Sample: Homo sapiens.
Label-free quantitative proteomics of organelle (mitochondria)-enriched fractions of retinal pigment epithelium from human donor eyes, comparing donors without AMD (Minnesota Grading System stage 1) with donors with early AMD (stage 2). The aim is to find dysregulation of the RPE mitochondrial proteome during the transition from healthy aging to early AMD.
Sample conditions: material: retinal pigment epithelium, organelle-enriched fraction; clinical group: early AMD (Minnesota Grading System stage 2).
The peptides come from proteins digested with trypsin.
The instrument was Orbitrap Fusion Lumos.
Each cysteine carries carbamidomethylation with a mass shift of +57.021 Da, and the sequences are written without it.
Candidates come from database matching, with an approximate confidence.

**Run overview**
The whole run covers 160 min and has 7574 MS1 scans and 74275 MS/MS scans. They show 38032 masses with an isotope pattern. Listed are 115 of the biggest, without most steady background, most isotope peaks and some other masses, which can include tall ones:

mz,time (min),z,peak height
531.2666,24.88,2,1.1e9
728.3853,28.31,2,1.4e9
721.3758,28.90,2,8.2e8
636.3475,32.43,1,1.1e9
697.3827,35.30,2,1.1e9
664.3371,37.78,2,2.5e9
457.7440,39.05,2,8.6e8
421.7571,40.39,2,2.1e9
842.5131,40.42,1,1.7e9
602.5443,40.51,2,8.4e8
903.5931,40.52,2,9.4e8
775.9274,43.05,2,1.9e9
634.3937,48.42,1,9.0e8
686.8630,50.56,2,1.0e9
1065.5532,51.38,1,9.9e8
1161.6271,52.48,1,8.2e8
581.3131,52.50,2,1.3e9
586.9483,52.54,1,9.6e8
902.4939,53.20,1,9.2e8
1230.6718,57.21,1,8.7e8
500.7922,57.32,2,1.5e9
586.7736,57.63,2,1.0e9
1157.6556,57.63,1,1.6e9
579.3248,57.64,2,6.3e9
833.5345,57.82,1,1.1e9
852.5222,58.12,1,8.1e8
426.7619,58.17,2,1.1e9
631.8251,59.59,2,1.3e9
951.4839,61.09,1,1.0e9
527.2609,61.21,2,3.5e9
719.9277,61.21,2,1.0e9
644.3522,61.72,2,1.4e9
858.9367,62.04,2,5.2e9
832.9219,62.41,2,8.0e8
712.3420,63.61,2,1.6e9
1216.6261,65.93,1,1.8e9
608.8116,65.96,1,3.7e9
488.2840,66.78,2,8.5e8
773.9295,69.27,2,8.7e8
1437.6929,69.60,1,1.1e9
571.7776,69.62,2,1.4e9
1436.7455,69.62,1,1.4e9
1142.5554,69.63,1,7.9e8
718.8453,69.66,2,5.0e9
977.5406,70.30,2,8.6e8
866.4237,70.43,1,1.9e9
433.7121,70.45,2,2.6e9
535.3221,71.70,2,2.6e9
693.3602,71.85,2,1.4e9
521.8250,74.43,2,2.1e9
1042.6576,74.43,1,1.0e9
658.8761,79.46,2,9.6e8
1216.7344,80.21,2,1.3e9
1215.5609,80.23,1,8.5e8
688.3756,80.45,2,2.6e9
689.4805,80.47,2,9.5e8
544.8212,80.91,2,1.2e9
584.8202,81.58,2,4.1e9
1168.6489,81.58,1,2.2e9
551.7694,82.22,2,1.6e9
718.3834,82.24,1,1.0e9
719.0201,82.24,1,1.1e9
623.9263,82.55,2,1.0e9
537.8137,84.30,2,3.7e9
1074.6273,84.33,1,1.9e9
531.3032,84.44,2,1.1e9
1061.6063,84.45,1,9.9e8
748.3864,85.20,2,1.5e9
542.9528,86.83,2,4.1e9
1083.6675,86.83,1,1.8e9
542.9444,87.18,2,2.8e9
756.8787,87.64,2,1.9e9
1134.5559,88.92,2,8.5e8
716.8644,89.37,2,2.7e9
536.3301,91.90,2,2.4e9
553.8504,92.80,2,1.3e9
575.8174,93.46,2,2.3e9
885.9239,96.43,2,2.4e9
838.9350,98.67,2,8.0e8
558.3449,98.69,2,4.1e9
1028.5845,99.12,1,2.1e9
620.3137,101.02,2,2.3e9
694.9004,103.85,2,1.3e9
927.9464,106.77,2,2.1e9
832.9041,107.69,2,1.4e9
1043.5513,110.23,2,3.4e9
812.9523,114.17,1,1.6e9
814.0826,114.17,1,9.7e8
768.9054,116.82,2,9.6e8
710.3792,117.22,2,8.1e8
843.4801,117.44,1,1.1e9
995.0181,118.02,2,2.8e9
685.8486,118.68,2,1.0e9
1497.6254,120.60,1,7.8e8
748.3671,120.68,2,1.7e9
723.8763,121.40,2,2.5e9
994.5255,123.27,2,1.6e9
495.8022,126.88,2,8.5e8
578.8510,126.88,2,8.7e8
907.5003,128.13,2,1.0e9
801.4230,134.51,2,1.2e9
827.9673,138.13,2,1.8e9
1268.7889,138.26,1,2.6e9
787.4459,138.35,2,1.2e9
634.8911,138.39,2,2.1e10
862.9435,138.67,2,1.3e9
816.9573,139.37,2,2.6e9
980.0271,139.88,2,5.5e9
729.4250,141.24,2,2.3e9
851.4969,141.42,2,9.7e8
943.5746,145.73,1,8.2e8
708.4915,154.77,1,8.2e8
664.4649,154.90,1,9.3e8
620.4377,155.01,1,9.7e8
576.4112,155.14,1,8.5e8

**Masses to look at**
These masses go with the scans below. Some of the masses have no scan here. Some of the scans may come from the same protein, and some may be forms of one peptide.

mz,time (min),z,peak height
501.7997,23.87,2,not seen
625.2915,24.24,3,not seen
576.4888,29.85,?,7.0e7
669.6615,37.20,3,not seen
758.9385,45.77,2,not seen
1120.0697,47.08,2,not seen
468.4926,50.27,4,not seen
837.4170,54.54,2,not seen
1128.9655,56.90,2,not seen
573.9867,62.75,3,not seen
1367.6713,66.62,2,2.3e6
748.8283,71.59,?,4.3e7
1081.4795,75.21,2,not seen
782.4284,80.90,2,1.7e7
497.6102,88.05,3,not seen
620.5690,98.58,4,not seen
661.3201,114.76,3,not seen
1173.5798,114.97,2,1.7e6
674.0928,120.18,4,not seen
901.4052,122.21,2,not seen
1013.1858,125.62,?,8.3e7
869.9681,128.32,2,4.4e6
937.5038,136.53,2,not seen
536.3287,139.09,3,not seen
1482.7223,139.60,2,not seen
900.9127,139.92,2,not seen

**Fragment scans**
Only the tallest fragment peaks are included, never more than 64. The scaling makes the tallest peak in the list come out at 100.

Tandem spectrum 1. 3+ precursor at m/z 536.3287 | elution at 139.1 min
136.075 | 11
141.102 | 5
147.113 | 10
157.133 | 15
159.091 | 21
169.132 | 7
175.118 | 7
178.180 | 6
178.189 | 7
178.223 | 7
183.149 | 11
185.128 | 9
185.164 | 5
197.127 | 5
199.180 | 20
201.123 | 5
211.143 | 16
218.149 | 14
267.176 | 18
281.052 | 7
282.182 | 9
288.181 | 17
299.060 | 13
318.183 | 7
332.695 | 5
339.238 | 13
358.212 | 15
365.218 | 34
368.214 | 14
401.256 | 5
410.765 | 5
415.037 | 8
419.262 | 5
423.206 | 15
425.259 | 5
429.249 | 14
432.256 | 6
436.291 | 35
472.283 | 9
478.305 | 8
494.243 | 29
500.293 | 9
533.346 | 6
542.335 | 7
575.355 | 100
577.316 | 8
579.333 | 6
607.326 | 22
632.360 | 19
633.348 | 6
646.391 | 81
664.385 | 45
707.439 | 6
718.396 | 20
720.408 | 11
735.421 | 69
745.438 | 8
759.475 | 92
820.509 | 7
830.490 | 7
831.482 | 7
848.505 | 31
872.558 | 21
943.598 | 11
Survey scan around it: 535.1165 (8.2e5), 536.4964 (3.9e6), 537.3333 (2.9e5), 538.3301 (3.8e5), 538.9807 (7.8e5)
Fragment matches:
y1 +K	147.113
y2 +A	218.149
y3 +F	365.218
y4 +L	478.305
y5 +P	575.355
y5²⁺	288.181
y6 +A	646.391
y7 +I	759.475
y8 +I	872.558
y9 +A	943.598
b3 +KIP	339.238
b4 +P	436.291
b5 +P	533.346
b5²⁺	267.176
b6 +M	664.385
b6²⁺	332.695
b7 +A	735.421
b7²⁺	368.214
b8 +I	848.505
y2-NH3	201.123
b4-NH3	419.262
b7-NH3	718.396
b8-H2O	830.490
b8-NH3	831.482
a8	820.509
int(AI-CO)	157.133
int(IP-CO)	183.149
int(AI)	185.128
int(IP)	211.143
int(IAP)	282.182
int(PLF)	358.212
int(PPPM)	423.206
int(APLF)	429.249
int(PPPMA)	494.243
int(PPPMAI)	607.326
Peptide call: KIPPPMAIIAPLFAK (99%)

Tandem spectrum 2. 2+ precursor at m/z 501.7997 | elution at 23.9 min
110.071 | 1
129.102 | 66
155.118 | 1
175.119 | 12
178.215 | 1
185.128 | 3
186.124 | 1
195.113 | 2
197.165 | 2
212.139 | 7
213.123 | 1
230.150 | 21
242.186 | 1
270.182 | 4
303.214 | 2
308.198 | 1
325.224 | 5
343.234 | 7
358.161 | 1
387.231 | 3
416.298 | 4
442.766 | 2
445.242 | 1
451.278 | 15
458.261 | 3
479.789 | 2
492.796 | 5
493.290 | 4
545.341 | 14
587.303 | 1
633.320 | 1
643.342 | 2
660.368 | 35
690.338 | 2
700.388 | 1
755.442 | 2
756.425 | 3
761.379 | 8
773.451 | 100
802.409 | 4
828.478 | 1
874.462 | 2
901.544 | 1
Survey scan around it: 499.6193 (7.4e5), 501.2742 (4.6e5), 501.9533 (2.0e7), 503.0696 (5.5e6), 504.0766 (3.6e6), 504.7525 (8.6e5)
Fragment matches:
y1 +R	175.119
y2 +K	303.214
y3 +L	416.298
y4 +E	545.341
y5 +D	660.368
y6 +L	773.451
y6²⁺	387.231
y7 +K	901.544
y7²⁺	451.278
b2 +TK	230.150
b3 +L	343.234
b4 +D	458.261
b5 +E	587.303
b6 +L	700.388
b7 +K	828.478
y5-NH3	643.342
y6-H2O	755.442
y6-NH3	756.425
y7-NH3²⁺	442.766
b2-H2O	212.139
b2-NH3	213.123
b3-H2O	325.224
prec-H2O²⁺	492.796
prec-NH3²⁺	493.290
int(KL)	242.186
int(LDE)	358.161
Peptide call: TKLDELKR (99%)

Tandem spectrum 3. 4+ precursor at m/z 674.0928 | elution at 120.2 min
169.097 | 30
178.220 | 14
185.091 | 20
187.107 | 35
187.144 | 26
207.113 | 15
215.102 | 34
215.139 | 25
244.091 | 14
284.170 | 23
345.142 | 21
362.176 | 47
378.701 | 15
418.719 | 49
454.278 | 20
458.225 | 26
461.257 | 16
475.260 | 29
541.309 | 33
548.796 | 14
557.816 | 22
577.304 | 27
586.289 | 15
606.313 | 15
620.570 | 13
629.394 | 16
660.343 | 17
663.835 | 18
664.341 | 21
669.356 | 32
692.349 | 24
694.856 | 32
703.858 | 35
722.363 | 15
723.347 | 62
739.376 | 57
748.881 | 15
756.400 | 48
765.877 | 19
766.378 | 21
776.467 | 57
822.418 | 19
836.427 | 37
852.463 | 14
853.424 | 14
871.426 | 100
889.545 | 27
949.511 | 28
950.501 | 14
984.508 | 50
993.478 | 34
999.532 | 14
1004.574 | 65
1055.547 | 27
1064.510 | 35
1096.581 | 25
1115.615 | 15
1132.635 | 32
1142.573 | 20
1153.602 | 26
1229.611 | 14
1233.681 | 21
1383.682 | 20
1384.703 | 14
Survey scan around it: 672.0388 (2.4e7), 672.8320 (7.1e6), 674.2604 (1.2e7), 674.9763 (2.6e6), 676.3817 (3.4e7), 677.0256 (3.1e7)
Fragment matches:
y2 +HK	284.170
y4 +GL	454.278
y5 +S	541.309
y6 +Q	669.356
y7 +S	756.400
y7²⁺	378.701
y8 +D	871.426
y9 +L	984.508
y10 +A	1055.547
y11 +S	1142.573
y12 +S	1229.611
y13²⁺ +P	663.835
y14 +G	1383.682
y14²⁺	692.349
y15²⁺ +F	765.877
y16²⁺ +L	822.418
y23⁴⁺	620.570
b2 +VD	215.102
y7-NH3	739.376
y8-H2O	853.424
y12-H2O²⁺	606.313
a2	187.107
int(PPEVY)	586.289
int(PPEVYH)	723.347
y13²⁺ isotope	664.341
y15²⁺ isotope	766.378
Peptide call: VDPPEVYHLLFGPSSALDSQSGLHK (99%)
Likely co-fragmented peptide: ITQDIFQQLLK (2+, m/z 673.89): b2 215.139, b4 458.225, y5 629.394, y6 776.467, y7 889.545, y8 1004.574, y9 1132.635, y10 1233.681

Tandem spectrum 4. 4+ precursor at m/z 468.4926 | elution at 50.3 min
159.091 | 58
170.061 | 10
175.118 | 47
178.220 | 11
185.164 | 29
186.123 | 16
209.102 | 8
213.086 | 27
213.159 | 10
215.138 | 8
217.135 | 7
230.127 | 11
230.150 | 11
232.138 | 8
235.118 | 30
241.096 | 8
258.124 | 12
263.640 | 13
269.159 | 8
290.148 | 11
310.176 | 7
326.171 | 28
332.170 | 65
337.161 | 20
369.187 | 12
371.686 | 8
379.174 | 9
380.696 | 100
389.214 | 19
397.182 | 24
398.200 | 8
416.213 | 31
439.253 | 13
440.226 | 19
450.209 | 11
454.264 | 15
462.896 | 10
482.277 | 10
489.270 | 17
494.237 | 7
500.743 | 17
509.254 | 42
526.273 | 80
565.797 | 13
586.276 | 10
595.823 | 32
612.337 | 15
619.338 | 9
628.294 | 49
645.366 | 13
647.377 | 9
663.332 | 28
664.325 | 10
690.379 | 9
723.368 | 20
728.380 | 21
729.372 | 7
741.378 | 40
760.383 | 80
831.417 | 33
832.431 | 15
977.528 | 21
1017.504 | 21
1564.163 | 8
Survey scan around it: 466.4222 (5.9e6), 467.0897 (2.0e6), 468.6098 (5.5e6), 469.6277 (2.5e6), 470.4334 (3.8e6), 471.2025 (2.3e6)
Fragment matches:
y1 +R	175.118
y2 +D	290.148
y3 +V	389.214
y4 +H	526.273
y4²⁺	263.640
y5 +H	663.332
y5²⁺	332.170
y6 +P	760.383
y6²⁺	380.696
y7 +A	831.417
y8 +W	1017.504
y8²⁺	509.254
y9²⁺ +L	565.797
y12²⁺ +PDI	728.380
b4	416.213
b6 +PD	628.294
b7 +I	741.378
y8-NH3²⁺	500.743
b4-H2O	398.200
b7-H2O	723.368
int(PD)	213.086
int(WA-CO)	230.127
int(TK)	230.150
int(PH)	235.118
int(WA)	258.124
int(PDI)	326.171
int(PDIL)	439.253
int(KPDI)	454.264
int(PHHVD)	586.276
Imm-W	159.091
Peptide call: (+42.01)-SGTKPDILWAPHHVDR (99%)

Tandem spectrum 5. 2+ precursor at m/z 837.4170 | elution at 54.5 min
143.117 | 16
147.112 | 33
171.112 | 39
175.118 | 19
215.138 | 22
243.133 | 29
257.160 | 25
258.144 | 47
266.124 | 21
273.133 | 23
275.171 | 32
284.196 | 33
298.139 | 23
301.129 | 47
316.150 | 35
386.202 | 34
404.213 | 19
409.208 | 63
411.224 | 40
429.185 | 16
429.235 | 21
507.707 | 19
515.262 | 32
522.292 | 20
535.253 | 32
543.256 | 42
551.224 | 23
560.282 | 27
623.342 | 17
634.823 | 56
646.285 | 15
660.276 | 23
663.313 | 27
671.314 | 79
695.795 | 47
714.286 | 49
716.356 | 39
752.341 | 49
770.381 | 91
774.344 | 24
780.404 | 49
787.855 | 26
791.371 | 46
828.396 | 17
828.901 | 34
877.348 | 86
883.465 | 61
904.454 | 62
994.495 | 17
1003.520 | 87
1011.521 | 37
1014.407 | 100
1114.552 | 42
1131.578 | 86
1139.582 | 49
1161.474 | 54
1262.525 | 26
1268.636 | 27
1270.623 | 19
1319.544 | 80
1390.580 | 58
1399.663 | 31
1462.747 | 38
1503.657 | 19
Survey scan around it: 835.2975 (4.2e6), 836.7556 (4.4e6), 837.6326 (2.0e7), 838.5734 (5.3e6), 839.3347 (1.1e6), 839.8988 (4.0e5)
Fragment matches:
y1 +K	147.112
y2 +Q	275.171
y3 +E	404.213
y4 +M	535.253
y5 +Q	663.313
y6 +Q	791.371
y7 +I	904.454
y8 +V	1003.520
y9 +Q	1131.578
y10 +H	1268.636
y10²⁺	634.823
y11²⁺ +Y	716.356
b2 +LE	243.133
b4 +YH	543.256
b5 +Q	671.314
b6 +V	770.381
b7 +I	883.465
b8 +Q	1011.521
b9 +Q	1139.582
b10 +M	1270.623
b11 +E	1399.663
y2-H2O	257.160
y2-NH3	258.144
y3-H2O	386.202
y5-NH3	646.285
y6-NH3	774.344
y9-NH3	1114.552
b8-NH3	994.495
a2	215.138
a4	515.262
prec-NH3²⁺	828.901
int(HQ)	266.124
int(YH-CO)	273.133
int(YH)	301.129
int(YHQ)	429.185
Peptide call: LEYHQVIQQMEQK (99%)

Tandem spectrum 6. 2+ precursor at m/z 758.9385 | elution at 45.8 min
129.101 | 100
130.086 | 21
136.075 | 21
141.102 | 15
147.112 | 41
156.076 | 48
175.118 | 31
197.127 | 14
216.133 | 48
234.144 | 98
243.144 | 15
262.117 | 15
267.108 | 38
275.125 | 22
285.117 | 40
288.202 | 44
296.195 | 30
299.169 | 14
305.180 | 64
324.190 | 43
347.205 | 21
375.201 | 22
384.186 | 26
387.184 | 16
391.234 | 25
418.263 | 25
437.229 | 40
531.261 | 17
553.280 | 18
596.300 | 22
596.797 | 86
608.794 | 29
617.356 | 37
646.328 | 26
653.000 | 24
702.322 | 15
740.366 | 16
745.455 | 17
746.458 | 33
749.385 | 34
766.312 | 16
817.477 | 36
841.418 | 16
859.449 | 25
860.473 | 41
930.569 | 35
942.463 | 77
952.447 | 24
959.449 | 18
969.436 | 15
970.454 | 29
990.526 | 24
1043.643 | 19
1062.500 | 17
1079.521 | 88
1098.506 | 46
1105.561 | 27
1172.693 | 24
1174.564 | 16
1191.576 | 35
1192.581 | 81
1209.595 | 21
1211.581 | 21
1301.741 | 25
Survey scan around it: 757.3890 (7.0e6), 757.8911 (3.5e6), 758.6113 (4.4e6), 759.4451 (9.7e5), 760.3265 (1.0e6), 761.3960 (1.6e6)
Fragment matches:
y1 +K	147.112
y3 +PF	391.234
y6 +INK	746.458
y7 +A	817.477
y8 +L	930.569
y9 +I	1043.643
y10 +E	1172.693
y11 +E	1301.741
b2 +SK	216.133
y1-H2O	129.101
y1-NH3	130.086
Peptide call: SKEEILAINKPFK (90%)

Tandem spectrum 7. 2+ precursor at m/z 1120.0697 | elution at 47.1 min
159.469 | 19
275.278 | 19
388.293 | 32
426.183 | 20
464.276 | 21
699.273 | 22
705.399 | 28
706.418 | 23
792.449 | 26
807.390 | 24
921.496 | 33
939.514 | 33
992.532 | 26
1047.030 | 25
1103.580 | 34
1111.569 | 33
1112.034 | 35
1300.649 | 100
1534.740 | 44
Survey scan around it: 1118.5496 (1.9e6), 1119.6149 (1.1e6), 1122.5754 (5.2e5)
Fragment matches:
y3 +KIK	388.293
y11	1300.649
y13 +SF	1534.740
b6	705.399
b7 +S	792.449
b8 +F	939.514
b18²⁺	1047.030
b8-H2O	921.496
prec-NH3²⁺	1111.569
Peptide call: ILVNHQSFPNEENDVDKIK (90%)

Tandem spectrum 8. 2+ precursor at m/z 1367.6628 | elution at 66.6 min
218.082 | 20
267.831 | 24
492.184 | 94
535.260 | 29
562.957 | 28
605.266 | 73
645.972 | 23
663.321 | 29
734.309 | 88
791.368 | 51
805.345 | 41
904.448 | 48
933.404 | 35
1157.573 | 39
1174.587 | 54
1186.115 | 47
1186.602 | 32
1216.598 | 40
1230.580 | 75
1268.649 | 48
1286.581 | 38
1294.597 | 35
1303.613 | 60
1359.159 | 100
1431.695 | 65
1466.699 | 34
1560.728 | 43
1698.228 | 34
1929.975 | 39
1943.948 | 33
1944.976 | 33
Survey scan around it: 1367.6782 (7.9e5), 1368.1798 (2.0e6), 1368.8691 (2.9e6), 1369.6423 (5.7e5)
Compared with scan 5, this peptide measures about 1060.49 Da heavier. Recurring here: that scan's y4, y5, y6, y7 and y10. Shifted by that mass: scan 5's b2 to 1303.613 (b11 here), b7 to 1943.948 (b16 here).
Fragment matches:
y4	535.260
y5 +Q	663.321
y6 +Q	791.368
y7 +I	904.448
y10 +HQV	1268.649
y11 +Y	1431.695
y12 +E	1560.728
y15 +QKL	1929.975
y19²⁺	1186.115
b4	492.184
b5 +L	605.266
b6 +E	734.309
b7 +A	805.345
b8 +Q	933.404
b10 +KL	1174.587
b11 +E	1303.613
b12 +Y	1466.699
b16	1943.948
b20²⁺	1230.580
b21²⁺ +Q	1294.597
b10-NH3	1157.573
b11-NH3	1286.581
prec-NH3²⁺	1359.159
Peptide call: (-17.03)-QHDQLEAQKLEYHQVIQQMEQK (99%)

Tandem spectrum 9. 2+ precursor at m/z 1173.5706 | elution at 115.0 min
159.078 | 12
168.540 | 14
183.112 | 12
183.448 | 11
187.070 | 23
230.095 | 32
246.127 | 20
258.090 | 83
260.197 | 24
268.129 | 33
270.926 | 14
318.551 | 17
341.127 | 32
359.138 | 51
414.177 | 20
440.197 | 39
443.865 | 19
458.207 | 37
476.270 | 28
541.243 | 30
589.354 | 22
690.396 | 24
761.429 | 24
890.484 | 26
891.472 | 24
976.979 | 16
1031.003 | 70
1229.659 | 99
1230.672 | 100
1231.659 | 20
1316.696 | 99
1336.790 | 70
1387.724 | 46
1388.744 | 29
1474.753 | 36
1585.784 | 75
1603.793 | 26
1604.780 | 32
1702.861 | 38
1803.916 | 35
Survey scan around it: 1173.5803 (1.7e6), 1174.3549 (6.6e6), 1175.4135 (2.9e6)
Fragment matches:
y2 +LK	260.197
y4 +SE	476.270
y5 +L	589.354
y6 +T	690.396
y7 +A	761.429
y8 +E	890.484
y11 +PLE	1229.659
y12 +S	1316.696
y13 +A	1387.724
y14 +S	1474.753
y15 +T(+27.99)	1603.793
y16 +V	1702.861
y17 +T	1803.916
y19²⁺ +PC	1031.003
b2 +GE	187.070
y15-H2O	1585.784
b3-H2O	268.129
a2	159.078
int(PC-CO)	230.095
int(PC)	258.090
int(PCT-H2O)	341.127
int(PCT)	359.138
int(VPCT)	458.207
y11 isotope	1230.672
Peptide call: GEVPCTVT(+27.99)SASPLEEATLSELK (85%); something else (15%)

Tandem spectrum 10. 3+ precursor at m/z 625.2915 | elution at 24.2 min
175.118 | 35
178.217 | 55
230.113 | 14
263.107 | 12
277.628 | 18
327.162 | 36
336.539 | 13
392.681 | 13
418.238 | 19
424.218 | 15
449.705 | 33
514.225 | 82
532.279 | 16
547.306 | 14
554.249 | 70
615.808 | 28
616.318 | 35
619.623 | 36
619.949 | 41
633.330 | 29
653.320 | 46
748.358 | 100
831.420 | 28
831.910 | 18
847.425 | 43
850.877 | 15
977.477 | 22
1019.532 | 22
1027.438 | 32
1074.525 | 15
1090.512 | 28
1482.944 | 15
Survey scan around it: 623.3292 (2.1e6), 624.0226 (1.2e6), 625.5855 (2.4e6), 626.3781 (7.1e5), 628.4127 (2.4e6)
Fragment matches:
y1 +R	175.118
y3 +KD	418.238
y4 +N	532.279
y5 +T	633.330
y6 +D	748.358
y7 +V	847.425
y7²⁺	424.218
y9 +NE	1090.512
b4	554.249
b4²⁺	277.628
b5 +V	653.320
b5²⁺	327.162
b6²⁺ +M	392.681
b7²⁺ +N	449.705
b8 +E	1027.438
b8²⁺	514.225
prec-NH3³⁺	619.623
Peptide call: MREHVMNEVDTNKDR (99%)

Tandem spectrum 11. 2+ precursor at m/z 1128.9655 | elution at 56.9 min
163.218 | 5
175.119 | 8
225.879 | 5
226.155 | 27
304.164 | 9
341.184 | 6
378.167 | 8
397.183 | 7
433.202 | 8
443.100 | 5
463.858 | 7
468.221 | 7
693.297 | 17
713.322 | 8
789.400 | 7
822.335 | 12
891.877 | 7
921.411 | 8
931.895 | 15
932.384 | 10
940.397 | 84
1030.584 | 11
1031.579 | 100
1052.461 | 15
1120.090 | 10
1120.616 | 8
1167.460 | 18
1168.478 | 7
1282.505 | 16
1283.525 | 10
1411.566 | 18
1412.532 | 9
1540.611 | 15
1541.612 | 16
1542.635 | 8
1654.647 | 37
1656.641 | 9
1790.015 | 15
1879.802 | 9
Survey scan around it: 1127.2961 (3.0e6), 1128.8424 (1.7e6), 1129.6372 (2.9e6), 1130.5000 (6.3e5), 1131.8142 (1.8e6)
Fragment matches:
y1 +R	175.119
y2 +E	304.164
y3 +E	433.202
y5 +ME	693.297
y6 +E	822.335
y7 +V	921.411
y8 +M	1052.461
y9 +D	1167.460
y10 +D	1282.505
y11 +E	1411.566
y12 +E	1540.611
y13 +N	1654.647
y14²⁺ +K	891.877
y15 +P	1879.802
y15²⁺	940.397
b3 +VYD	378.167
y15-NH3²⁺	931.895
int(PK)	226.155
int(DPK)	341.184
int(PKNEED)	713.322
y12 isotope	1541.612
Peptide call: VYDPKNEEDDMVEMEEER (99%)

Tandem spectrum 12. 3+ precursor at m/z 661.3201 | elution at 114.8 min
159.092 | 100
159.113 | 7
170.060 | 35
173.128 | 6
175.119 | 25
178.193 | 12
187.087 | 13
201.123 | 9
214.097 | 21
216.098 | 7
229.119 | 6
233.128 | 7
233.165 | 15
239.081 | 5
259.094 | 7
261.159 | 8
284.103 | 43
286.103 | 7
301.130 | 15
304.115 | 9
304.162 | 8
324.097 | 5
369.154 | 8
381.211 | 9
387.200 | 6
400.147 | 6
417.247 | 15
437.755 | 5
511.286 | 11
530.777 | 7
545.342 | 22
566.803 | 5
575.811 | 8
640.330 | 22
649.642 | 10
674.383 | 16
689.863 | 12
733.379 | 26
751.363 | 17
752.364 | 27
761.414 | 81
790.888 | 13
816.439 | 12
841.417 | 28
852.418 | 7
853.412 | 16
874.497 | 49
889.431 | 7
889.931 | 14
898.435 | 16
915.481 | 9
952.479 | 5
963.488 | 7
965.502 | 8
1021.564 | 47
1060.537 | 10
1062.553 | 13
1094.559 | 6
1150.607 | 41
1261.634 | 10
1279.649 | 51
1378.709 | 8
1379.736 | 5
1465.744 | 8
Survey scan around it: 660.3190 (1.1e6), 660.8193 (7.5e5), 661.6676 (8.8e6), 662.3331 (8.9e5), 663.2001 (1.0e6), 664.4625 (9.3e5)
Fragment matches:
y1 +R	175.119
y2 +E	304.162
y3 +L	417.247
y4 +K	545.342
y5 +E	674.383
y6 +S	761.414
y6²⁺	381.211
y7 +L	874.497
y7²⁺	437.755
y8 +F	1021.564
y8²⁺	511.286
y9 +E	1150.607
y9²⁺	575.811
y10 +E	1279.649
y10²⁺	640.330
y11 +V	1378.709
y11²⁺	689.863
y12 +S	1465.744
y12²⁺	733.379
y13²⁺ +D	790.888
y14²⁺ +T	841.417
y15²⁺ +N	898.435
b2 +WN	301.130
y9-H2O²⁺	566.803
y10-H2O	1261.634
y15-H2O²⁺	889.431
y15-NH3²⁺	889.931
b2-NH3	284.103
int(LS-CO)	173.128
int(LS)	201.123
int(NT)	216.098
int(VE)	229.119
int(FL-CO)	233.165
int(EE)	259.094
int(FL)	261.159
int(TDS-H2O)	286.103
int(TDS)	304.115
Imm-W	159.092
Peptide call: WNTDSVEEFLSEKLER (99%)

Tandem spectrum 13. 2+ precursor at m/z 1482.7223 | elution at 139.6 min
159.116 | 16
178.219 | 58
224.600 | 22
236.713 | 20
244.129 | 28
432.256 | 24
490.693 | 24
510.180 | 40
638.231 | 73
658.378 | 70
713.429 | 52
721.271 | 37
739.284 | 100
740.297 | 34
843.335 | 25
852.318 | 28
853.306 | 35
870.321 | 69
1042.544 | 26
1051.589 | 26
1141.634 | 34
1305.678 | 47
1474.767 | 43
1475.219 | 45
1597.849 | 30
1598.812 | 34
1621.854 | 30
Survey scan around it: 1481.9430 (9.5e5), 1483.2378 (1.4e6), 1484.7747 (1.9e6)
Fragment matches:
y4	432.256
y7 +PLA	713.429
y11	1141.634
y15	1597.849
b4	510.180
b5 +Q	638.231
b6 +T	739.284
b7 +M	870.321
b6-H2O	721.271
b7-H2O	852.318
b7-NH3	853.306
Peptide call: CQ(-17.03)THQTMPVTSILPMDVSQNPLASGRI (35%); something else (65%)

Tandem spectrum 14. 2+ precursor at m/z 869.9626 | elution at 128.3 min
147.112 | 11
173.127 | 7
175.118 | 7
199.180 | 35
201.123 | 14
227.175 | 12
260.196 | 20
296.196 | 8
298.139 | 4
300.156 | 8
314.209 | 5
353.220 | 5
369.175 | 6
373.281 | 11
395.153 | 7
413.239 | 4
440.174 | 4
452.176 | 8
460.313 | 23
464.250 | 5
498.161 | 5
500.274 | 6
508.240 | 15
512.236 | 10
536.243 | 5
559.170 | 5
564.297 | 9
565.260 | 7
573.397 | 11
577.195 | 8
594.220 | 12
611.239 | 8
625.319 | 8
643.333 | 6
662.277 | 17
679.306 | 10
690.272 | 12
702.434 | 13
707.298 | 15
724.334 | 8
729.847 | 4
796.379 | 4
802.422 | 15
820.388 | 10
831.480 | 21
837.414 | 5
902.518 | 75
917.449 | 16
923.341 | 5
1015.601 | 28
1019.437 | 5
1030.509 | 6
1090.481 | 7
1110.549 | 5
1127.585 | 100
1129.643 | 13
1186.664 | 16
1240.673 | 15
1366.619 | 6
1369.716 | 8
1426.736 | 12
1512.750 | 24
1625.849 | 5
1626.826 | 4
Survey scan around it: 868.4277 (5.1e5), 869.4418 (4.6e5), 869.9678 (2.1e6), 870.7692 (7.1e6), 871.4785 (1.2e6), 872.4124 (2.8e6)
Fragment matches:
y1 +K	147.112
y2 +L	260.196
y3 +I	373.281
y4 +S	460.313
y5 +L	573.397
y6 +E	702.434
y7 +E	831.480
y8 +A	902.518
y9 +I	1015.601
y10 +N	1129.643
y11 +G	1186.664
y14 +D(-18.01)DN	1512.750
y15 +L	1625.849
b2 +LL	227.175
b8	837.414
b7-NH3	707.298
b8-NH3	820.388
a2	199.180
a3	296.196
int(LS-CO)	173.127
int(LS)	201.123
int(LSI)	314.209
int(LD(-18.01)DN)	440.174
Peptide call: LLD(-18.01)DNGNIAEELSILK (45%); LLDD(-18.01)NGNIAEELSILK (45%)

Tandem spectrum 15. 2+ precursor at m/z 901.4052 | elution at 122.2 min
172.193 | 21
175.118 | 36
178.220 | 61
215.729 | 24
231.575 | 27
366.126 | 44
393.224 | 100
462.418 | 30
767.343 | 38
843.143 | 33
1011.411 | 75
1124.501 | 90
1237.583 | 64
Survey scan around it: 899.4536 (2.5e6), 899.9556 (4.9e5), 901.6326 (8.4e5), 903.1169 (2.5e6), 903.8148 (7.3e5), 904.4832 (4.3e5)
Fragment matches:
y1 +R	175.118
y3 +AF	393.224
y6 +MQN(+0.98)	767.343
y8 +ED	1011.411
y9 +L	1124.501
y10 +L	1237.583
b3 +SDY	366.126
Peptide call: SDYAQLLEDMQN(+0.98)AFR (95%)

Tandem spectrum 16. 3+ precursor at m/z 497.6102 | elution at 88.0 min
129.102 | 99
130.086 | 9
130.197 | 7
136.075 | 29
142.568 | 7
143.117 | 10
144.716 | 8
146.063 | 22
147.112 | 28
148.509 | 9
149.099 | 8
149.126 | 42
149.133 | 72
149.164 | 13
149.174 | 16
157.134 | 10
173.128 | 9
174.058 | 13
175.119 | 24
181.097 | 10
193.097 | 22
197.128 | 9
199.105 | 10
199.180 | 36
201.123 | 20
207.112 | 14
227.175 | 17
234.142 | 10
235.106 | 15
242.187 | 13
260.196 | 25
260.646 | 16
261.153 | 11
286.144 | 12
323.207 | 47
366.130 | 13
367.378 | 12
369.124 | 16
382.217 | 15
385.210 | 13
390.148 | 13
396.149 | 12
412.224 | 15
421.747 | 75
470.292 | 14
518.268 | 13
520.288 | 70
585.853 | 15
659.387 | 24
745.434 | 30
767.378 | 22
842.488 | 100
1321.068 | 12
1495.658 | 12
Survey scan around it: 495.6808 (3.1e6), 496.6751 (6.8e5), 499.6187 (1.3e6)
Fragment matches:
y1 +R	175.119
y4 +PTF	520.288
y4²⁺	260.646
y6 +PK	745.434
y7 +P	842.488
y7²⁺	421.747
y10²⁺ +SLK	585.853
y11²⁺ +F	659.387
b1 +(+42.01)-M	174.058
b3-H2O	390.148
a1	146.063
int(KPP)	323.207
Peptide call: (+42.01)-MFSLKPPKPTFR (99%)

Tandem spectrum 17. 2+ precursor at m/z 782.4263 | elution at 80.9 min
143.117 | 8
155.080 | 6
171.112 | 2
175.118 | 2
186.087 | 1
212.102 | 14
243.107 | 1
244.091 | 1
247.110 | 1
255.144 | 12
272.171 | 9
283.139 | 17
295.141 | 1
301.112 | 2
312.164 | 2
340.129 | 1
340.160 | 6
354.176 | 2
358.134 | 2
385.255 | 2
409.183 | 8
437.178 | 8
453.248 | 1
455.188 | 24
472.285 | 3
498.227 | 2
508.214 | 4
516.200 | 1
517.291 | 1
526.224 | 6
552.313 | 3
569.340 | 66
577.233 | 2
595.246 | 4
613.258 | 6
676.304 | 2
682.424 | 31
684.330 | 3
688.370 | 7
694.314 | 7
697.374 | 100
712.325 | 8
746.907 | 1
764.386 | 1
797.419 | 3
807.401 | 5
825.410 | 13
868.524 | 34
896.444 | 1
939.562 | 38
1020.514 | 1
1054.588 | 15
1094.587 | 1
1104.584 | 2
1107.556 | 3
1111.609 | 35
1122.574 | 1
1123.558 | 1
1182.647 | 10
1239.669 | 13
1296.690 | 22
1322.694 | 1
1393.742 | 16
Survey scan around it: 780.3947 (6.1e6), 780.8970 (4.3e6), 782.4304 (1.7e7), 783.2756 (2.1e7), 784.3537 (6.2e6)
Fragment matches:
y1 +R	175.118
y2 +P	272.171
y3 +L	385.255
y4 +S	472.285
y5 +P	569.340
y6 +L	682.424
y8 +SV	868.524
y9 +A	939.562
y10 +D	1054.588
y11 +G	1111.609
y12 +A	1182.647
y13 +G	1239.669
y14 +G	1296.690
y15 +P	1393.742
y15²⁺	697.374
y16²⁺ +V	746.907
b2 +AV	171.112
b6	453.248
y2-NH3	255.144
y5-NH3	552.313
y11-NH3	1094.587
y15-H2O²⁺	688.370
a2	143.117
int(PG)	155.080
int(GGA)	186.087
int(PGG)	212.102
int(GGAG)	243.107
int(AGD)	244.091
int(PGGA)	283.139
int(GAGD)	301.112
int(PGGAG)	340.160
int(PGGAGD)	455.188
Peptide call: AVPGGAGDASVLPSLPR (99%)

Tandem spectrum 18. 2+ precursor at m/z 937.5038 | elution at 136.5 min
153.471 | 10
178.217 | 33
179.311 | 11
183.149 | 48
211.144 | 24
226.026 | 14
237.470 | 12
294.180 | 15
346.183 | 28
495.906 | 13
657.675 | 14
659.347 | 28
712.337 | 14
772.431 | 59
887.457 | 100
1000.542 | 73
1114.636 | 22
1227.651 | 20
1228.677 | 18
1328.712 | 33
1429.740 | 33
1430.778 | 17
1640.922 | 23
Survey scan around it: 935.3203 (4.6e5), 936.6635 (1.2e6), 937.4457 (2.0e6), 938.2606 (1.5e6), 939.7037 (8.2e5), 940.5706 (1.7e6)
Fragment matches:
y3 +NGR	346.183
y6 +LAE	659.347
y7 +L	772.431
y8 +N(+0.98)	887.457
y9 +I	1000.542
y12 +TNL	1328.712
int(PL-CO)	183.149
int(PL)	211.144
Peptide call: FSPLTTNLIN(+0.98)LLAENGR (99%)

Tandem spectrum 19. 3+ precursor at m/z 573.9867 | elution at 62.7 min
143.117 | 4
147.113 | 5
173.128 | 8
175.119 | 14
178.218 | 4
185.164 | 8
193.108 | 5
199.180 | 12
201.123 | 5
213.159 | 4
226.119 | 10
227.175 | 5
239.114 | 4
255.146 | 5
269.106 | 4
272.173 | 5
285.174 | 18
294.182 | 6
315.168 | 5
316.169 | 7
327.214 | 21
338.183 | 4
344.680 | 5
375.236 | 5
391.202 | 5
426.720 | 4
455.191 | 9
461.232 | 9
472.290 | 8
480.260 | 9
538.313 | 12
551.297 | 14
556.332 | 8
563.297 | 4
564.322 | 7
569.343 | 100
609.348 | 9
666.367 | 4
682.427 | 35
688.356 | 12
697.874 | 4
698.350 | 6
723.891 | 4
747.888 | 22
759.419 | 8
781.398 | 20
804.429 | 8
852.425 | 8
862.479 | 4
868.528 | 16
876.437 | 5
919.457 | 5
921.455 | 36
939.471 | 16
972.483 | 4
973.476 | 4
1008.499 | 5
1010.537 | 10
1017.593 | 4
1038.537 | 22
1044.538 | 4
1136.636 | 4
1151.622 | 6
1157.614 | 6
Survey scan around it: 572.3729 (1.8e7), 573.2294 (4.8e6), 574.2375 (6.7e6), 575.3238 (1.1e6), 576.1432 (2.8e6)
Compared with scan 17, this peptide measures about 156.10 Da heavier. Shared peaks include that scan's y1, y2, y4, y5, y6 and y8. Shifted by that mass: scan 17's b2 to 327.214 (b3 here), b6 to 609.348 (b7 here).
Fragment matches:
y1 +R	175.119
y2 +P	272.173
y4 +SL	472.290
y5 +P	569.343
y5²⁺	285.174
y6 +L	682.427
y8 +SV	868.528
b3 +RAV	327.214
b6 +PGG	538.313
b7 +A	609.348
b8 +G	666.367
b9 +D	781.398
b9²⁺	391.202
b10 +A	852.425
b10²⁺	426.720
b11 +S	939.471
b12 +V	1038.537
b13 +L	1151.622
y2-NH3	255.146
b11-H2O	921.455
b11-H2O²⁺	461.232
a12	1010.537
int(SL-CO)	173.128
int(VL-CO)	185.164
int(SL)	201.123
int(VL)	213.159
int(PGGAGD)	455.191
Peptide call: RAVPGGAGDASVLPSLPR (99%)

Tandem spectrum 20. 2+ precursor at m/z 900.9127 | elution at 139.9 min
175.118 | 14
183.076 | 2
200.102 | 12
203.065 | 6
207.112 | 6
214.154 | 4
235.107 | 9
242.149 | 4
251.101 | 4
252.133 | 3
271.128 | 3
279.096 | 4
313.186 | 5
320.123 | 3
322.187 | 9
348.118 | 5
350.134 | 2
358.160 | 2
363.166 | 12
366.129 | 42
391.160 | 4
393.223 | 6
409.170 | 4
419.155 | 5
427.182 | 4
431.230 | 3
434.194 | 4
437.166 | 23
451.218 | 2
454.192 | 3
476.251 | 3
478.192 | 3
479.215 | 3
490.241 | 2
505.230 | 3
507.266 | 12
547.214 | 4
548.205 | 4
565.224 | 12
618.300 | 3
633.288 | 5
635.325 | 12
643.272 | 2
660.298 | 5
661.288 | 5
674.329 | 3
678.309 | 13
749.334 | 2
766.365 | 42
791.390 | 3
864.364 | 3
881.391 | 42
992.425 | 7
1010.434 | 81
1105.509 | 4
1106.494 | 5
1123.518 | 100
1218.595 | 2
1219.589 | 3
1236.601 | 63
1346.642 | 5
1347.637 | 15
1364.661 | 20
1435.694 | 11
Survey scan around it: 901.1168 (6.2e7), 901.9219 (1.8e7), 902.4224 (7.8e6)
Relative to scan 15, the neutral mass is about 0.99 Da lighter. The peaks in common include that scan's b3, y1 and y3. Shifted by that mass: that scan's y6 to 766.365, y8 to 1010.434, y9 to 1123.518, y10 to 1236.601.
Fragment matches:
y1 +R	175.118
y2 +F	322.187
y3 +A	393.223
y4 +N	507.266
y5 +Q	635.325
y6 +M	766.365
y7 +D	881.391
y8 +E	1010.434
y9 +L	1123.518
y10 +L	1236.601
y11 +Q	1364.661
y12 +A	1435.694
b2 +SD	203.065
b3 +Y	366.129
b4 +A	437.166
b5 +Q	565.224
b6 +L	678.309
b7 +L	791.390
y4-NH3	490.241
y5-NH3	618.300
y6-NH3	749.334
y7-NH3	864.364
y8-H2O	992.425
y9-H2O	1105.509
y9-NH3	1106.494
y10-H2O	1218.595
y11-H2O	1346.642
y11-NH3	1347.637
b3-H2O	348.118
b4-H2O	419.155
b5-H2O	547.214
b6-H2O	660.298
a4	409.170
int(AQ)	200.102
int(YA-CO)	207.112
int(QL-CO)	214.154
int(YA)	235.107
int(QL)	242.149
int(DY-CO)	251.101
int(DY)	279.096
int(AQL)	313.186
int(DYA)	350.134
int(LED)	358.160
int(YAQ)	363.166
int(YAQL)	476.251
int(DYAQ)	478.192
y10-H2O isotope	1219.589
Peptide call: SDYAQLLEDMQNAFR (99%)

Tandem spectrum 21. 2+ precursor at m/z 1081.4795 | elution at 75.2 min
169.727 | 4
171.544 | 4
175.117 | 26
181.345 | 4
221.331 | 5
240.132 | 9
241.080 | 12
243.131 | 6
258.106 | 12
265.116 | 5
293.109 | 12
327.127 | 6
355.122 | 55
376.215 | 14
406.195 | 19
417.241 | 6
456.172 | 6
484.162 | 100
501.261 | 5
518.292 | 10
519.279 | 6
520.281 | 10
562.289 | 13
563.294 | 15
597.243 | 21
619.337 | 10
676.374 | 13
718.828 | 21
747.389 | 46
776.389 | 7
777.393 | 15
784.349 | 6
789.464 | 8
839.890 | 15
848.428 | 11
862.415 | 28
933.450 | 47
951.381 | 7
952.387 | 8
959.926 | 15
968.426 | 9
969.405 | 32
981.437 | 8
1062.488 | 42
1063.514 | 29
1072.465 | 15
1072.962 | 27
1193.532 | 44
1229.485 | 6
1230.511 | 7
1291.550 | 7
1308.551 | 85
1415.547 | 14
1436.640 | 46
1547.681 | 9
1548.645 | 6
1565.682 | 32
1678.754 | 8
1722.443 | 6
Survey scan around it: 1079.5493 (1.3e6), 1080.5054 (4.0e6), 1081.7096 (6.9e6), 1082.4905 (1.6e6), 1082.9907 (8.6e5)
Fragment matches:
y1 +R	175.117
y3 +LE	417.241
y4 +T	518.292
y5 +T	619.337
y6 +Q	747.389
y7 +D	862.415
y8 +A	933.450
y9 +E	1062.488
y10 +M	1193.532
y11 +D	1308.551
y12 +K	1436.640
y12²⁺	718.828
y13 +E	1565.682
y14 +L	1678.754
y14²⁺	839.890
b3 +(-17.03)-QDQ	355.122
b4 +E	484.162
b5 +L	597.243
b8 +EKD	969.405
b10 +ME	1229.485
b12 +AD	1415.547
y4-NH3	501.261
y13-H2O	1547.681
y16-NH3²⁺	959.926
b8-H2O	951.381
b8-NH3	952.387
a3	327.127
prec-H2O²⁺	1072.465
prec-NH3²⁺	1072.962
int(EL)	243.131
int(QE)	258.106
Peptide call: (-17.03)-QDQELEKDMEADQTTLER (99%)

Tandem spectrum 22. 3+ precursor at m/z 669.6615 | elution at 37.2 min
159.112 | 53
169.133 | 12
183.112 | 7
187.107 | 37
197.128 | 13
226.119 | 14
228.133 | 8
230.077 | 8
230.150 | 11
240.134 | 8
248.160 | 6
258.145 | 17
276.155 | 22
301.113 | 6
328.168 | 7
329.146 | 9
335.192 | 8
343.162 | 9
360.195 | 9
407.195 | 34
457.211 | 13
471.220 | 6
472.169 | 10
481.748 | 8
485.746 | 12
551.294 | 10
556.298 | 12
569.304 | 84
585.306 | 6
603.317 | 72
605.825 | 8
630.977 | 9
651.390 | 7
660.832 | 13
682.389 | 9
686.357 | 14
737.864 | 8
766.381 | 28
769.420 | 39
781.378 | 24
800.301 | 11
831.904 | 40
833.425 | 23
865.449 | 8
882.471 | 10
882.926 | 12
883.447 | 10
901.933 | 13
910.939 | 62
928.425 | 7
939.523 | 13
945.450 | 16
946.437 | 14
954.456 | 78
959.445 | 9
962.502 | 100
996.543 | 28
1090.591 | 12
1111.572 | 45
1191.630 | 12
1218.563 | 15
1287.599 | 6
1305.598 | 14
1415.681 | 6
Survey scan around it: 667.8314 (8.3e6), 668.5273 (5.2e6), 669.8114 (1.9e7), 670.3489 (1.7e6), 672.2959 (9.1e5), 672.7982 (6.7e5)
Fragment matches:
y2 +EK	276.155
y3 +M	407.195
y5 +PV	603.317
y6 +Y	766.381
y7 +V	865.449
y8 +P	962.502
y8²⁺	481.748
y9 +K	1090.591
y10 +T	1191.630
y13²⁺ +N(-17.03)GE	737.864
y14²⁺ +S	781.378
y15²⁺ +T	831.904
y17²⁺ +GT	910.939
y18²⁺ +S	954.456
b2 +VS	187.107
y2-H2O	258.145
y5-H2O	585.306
y17-H2O²⁺	901.933
y18-H2O²⁺	945.450
b3-H2O	226.119
a2	159.112
int(PV-CO)	169.133
int(PV)	197.128
int(TK)	230.150
int(PVM)	328.168
int(PVME)	457.211
Peptide call: VSGTTSN(-17.03)GETKPVYPVMEK (70%); something else (30%)

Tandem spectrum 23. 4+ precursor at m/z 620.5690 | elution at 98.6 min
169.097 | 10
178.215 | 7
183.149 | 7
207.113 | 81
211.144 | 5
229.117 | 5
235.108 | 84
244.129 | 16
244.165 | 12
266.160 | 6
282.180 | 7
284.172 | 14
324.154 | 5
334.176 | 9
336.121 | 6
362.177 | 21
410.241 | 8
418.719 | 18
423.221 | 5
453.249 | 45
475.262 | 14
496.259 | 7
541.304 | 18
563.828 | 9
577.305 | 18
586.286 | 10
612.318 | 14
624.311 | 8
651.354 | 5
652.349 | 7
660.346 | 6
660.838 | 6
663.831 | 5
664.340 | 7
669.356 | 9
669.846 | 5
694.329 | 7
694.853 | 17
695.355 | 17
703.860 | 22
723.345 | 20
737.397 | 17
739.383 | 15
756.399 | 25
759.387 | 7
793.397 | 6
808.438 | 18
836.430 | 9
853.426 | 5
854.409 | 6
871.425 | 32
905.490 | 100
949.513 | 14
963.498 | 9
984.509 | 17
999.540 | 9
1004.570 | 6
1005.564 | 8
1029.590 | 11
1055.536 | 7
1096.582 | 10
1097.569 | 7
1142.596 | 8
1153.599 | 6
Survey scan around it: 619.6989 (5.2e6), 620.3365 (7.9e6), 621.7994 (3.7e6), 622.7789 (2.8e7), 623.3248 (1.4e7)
Against scan 3, the neutral mass is about 214.10 Da lighter. Shared peaks include that scan's y2, y5, y7, y8, y9, y10 and y13²⁺.
Fragment matches:
y2 +HK	284.172
y5 +SGL	541.304
y7 +SQ	756.399
y8 +D	871.425
y9 +L	984.509
y10 +A	1055.536
y13²⁺ +PSS	663.831
b3 +PPE	324.154
b4 +V	423.221
b5 +Y	586.286
b6 +H	723.345
b6²⁺	362.177
b7 +L	836.430
b7²⁺	418.719
b8 +L	949.513
b8²⁺	475.262
b9 +F	1096.582
b10 +G	1153.599
b10²⁺	577.305
y2-H2O	266.160
y6-H2O	651.354
b12-H2O²⁺	660.346
b13-H2O²⁺	703.860
a6	695.355
a7	808.438
Peptide call: PPEVYHLLFGPSSALDSQSGLHK (99%)

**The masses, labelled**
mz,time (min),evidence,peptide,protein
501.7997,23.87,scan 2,TKLDELKR,NUCB1 (or a close relative)
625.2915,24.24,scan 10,MREHVMNEVDTNKDR,NUCB2
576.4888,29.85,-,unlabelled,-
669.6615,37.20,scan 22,VSGTTSN(-17.03)GETKPVYPVMEK (uncertain),"SLC6A13, if the peptide is right"
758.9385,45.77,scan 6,SKEEILAINKPFK,CES2
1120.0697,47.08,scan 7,ILVNHQSFPNEENDVDKIK,RAB32
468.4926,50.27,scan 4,(+42.01)-SGTKPDILWAPHHVDR,MIOS
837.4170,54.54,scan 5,LEYHQVIQQMEQK,NUCB2
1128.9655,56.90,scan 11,VYDPKNEEDDMVEMEEER,NUCB2
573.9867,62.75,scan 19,RAVPGGAGDASVLPSLPR,RMDN3
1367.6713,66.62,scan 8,(-17.03)-QHDQLEAQKLEYHQVIQQMEQK,NUCB2
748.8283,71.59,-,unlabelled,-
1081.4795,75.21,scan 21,(-17.03)-QDQELEKDMEADQTTLER,ABCC9
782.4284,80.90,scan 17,AVPGGAGDASVLPSLPR,RMDN3
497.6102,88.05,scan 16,(+42.01)-MFSLKPPKPTFR,MTMR10
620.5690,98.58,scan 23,PPEVYHLLFGPSSALDSQSGLHK,ABCA2
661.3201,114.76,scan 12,WNTDSVEEFLSEKLER,SELENOF
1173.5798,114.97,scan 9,GEVPCTVT(+27.99)SASPLEEATLSELK,ATP5PO
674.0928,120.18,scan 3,VDPPEVYHLLFGPSSALDSQSGLHK,ABCA2
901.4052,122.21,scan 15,SDYAQLLEDMQN(+0.98)AFR,ATP6V1A
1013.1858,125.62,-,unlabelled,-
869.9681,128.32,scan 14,LLD(-18.01)DNGNIAEELSILK (site uncertain),SELENOF
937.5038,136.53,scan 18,FSPLTTNLIN(+0.98)LLAENGR,ATP5PO
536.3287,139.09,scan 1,KIPPPMAIIAPLFAK,RRH
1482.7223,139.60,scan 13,CQ(-17.03)THQTMPVTSILPMDVSQNPLASGRI (only a guess),"RRH, if the peptide is right"
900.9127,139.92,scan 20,SDYAQLLEDMQNAFR,ATP6V1A

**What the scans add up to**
- Scans 3 and 23: 2 peptides of ATP-binding cassette sub-family A member 2 (ABCA2, Q9BZC7). These scans cover residues 184-208 of its 2435 residues.
- Scans 5, 8, 10 and 11: 4 peptides of Nucleobindin-2 (NUCB2, P80303). These scans cover residues 277-294, 297-311 and 378-399 of its 420 residues.
- Scans 9 and 18: 2 peptides of ATP synthase peripheral stalk subunit OSCP, mitochondrial (ATP5PO, P48047). These scans cover residues 101-117 and 137-158 of its 213 residues.
- Scans 12 and 14: 2 peptides of Selenoprotein F (SELENOF, O60613). These scans cover residues 133-164 of its 165 residues.
- Scans 17 and 19: 2 peptides of Regulator of microtubule dynamics protein 3 (RMDN3, Q96TC7). These scans cover residues 67-84 of its 470 residues.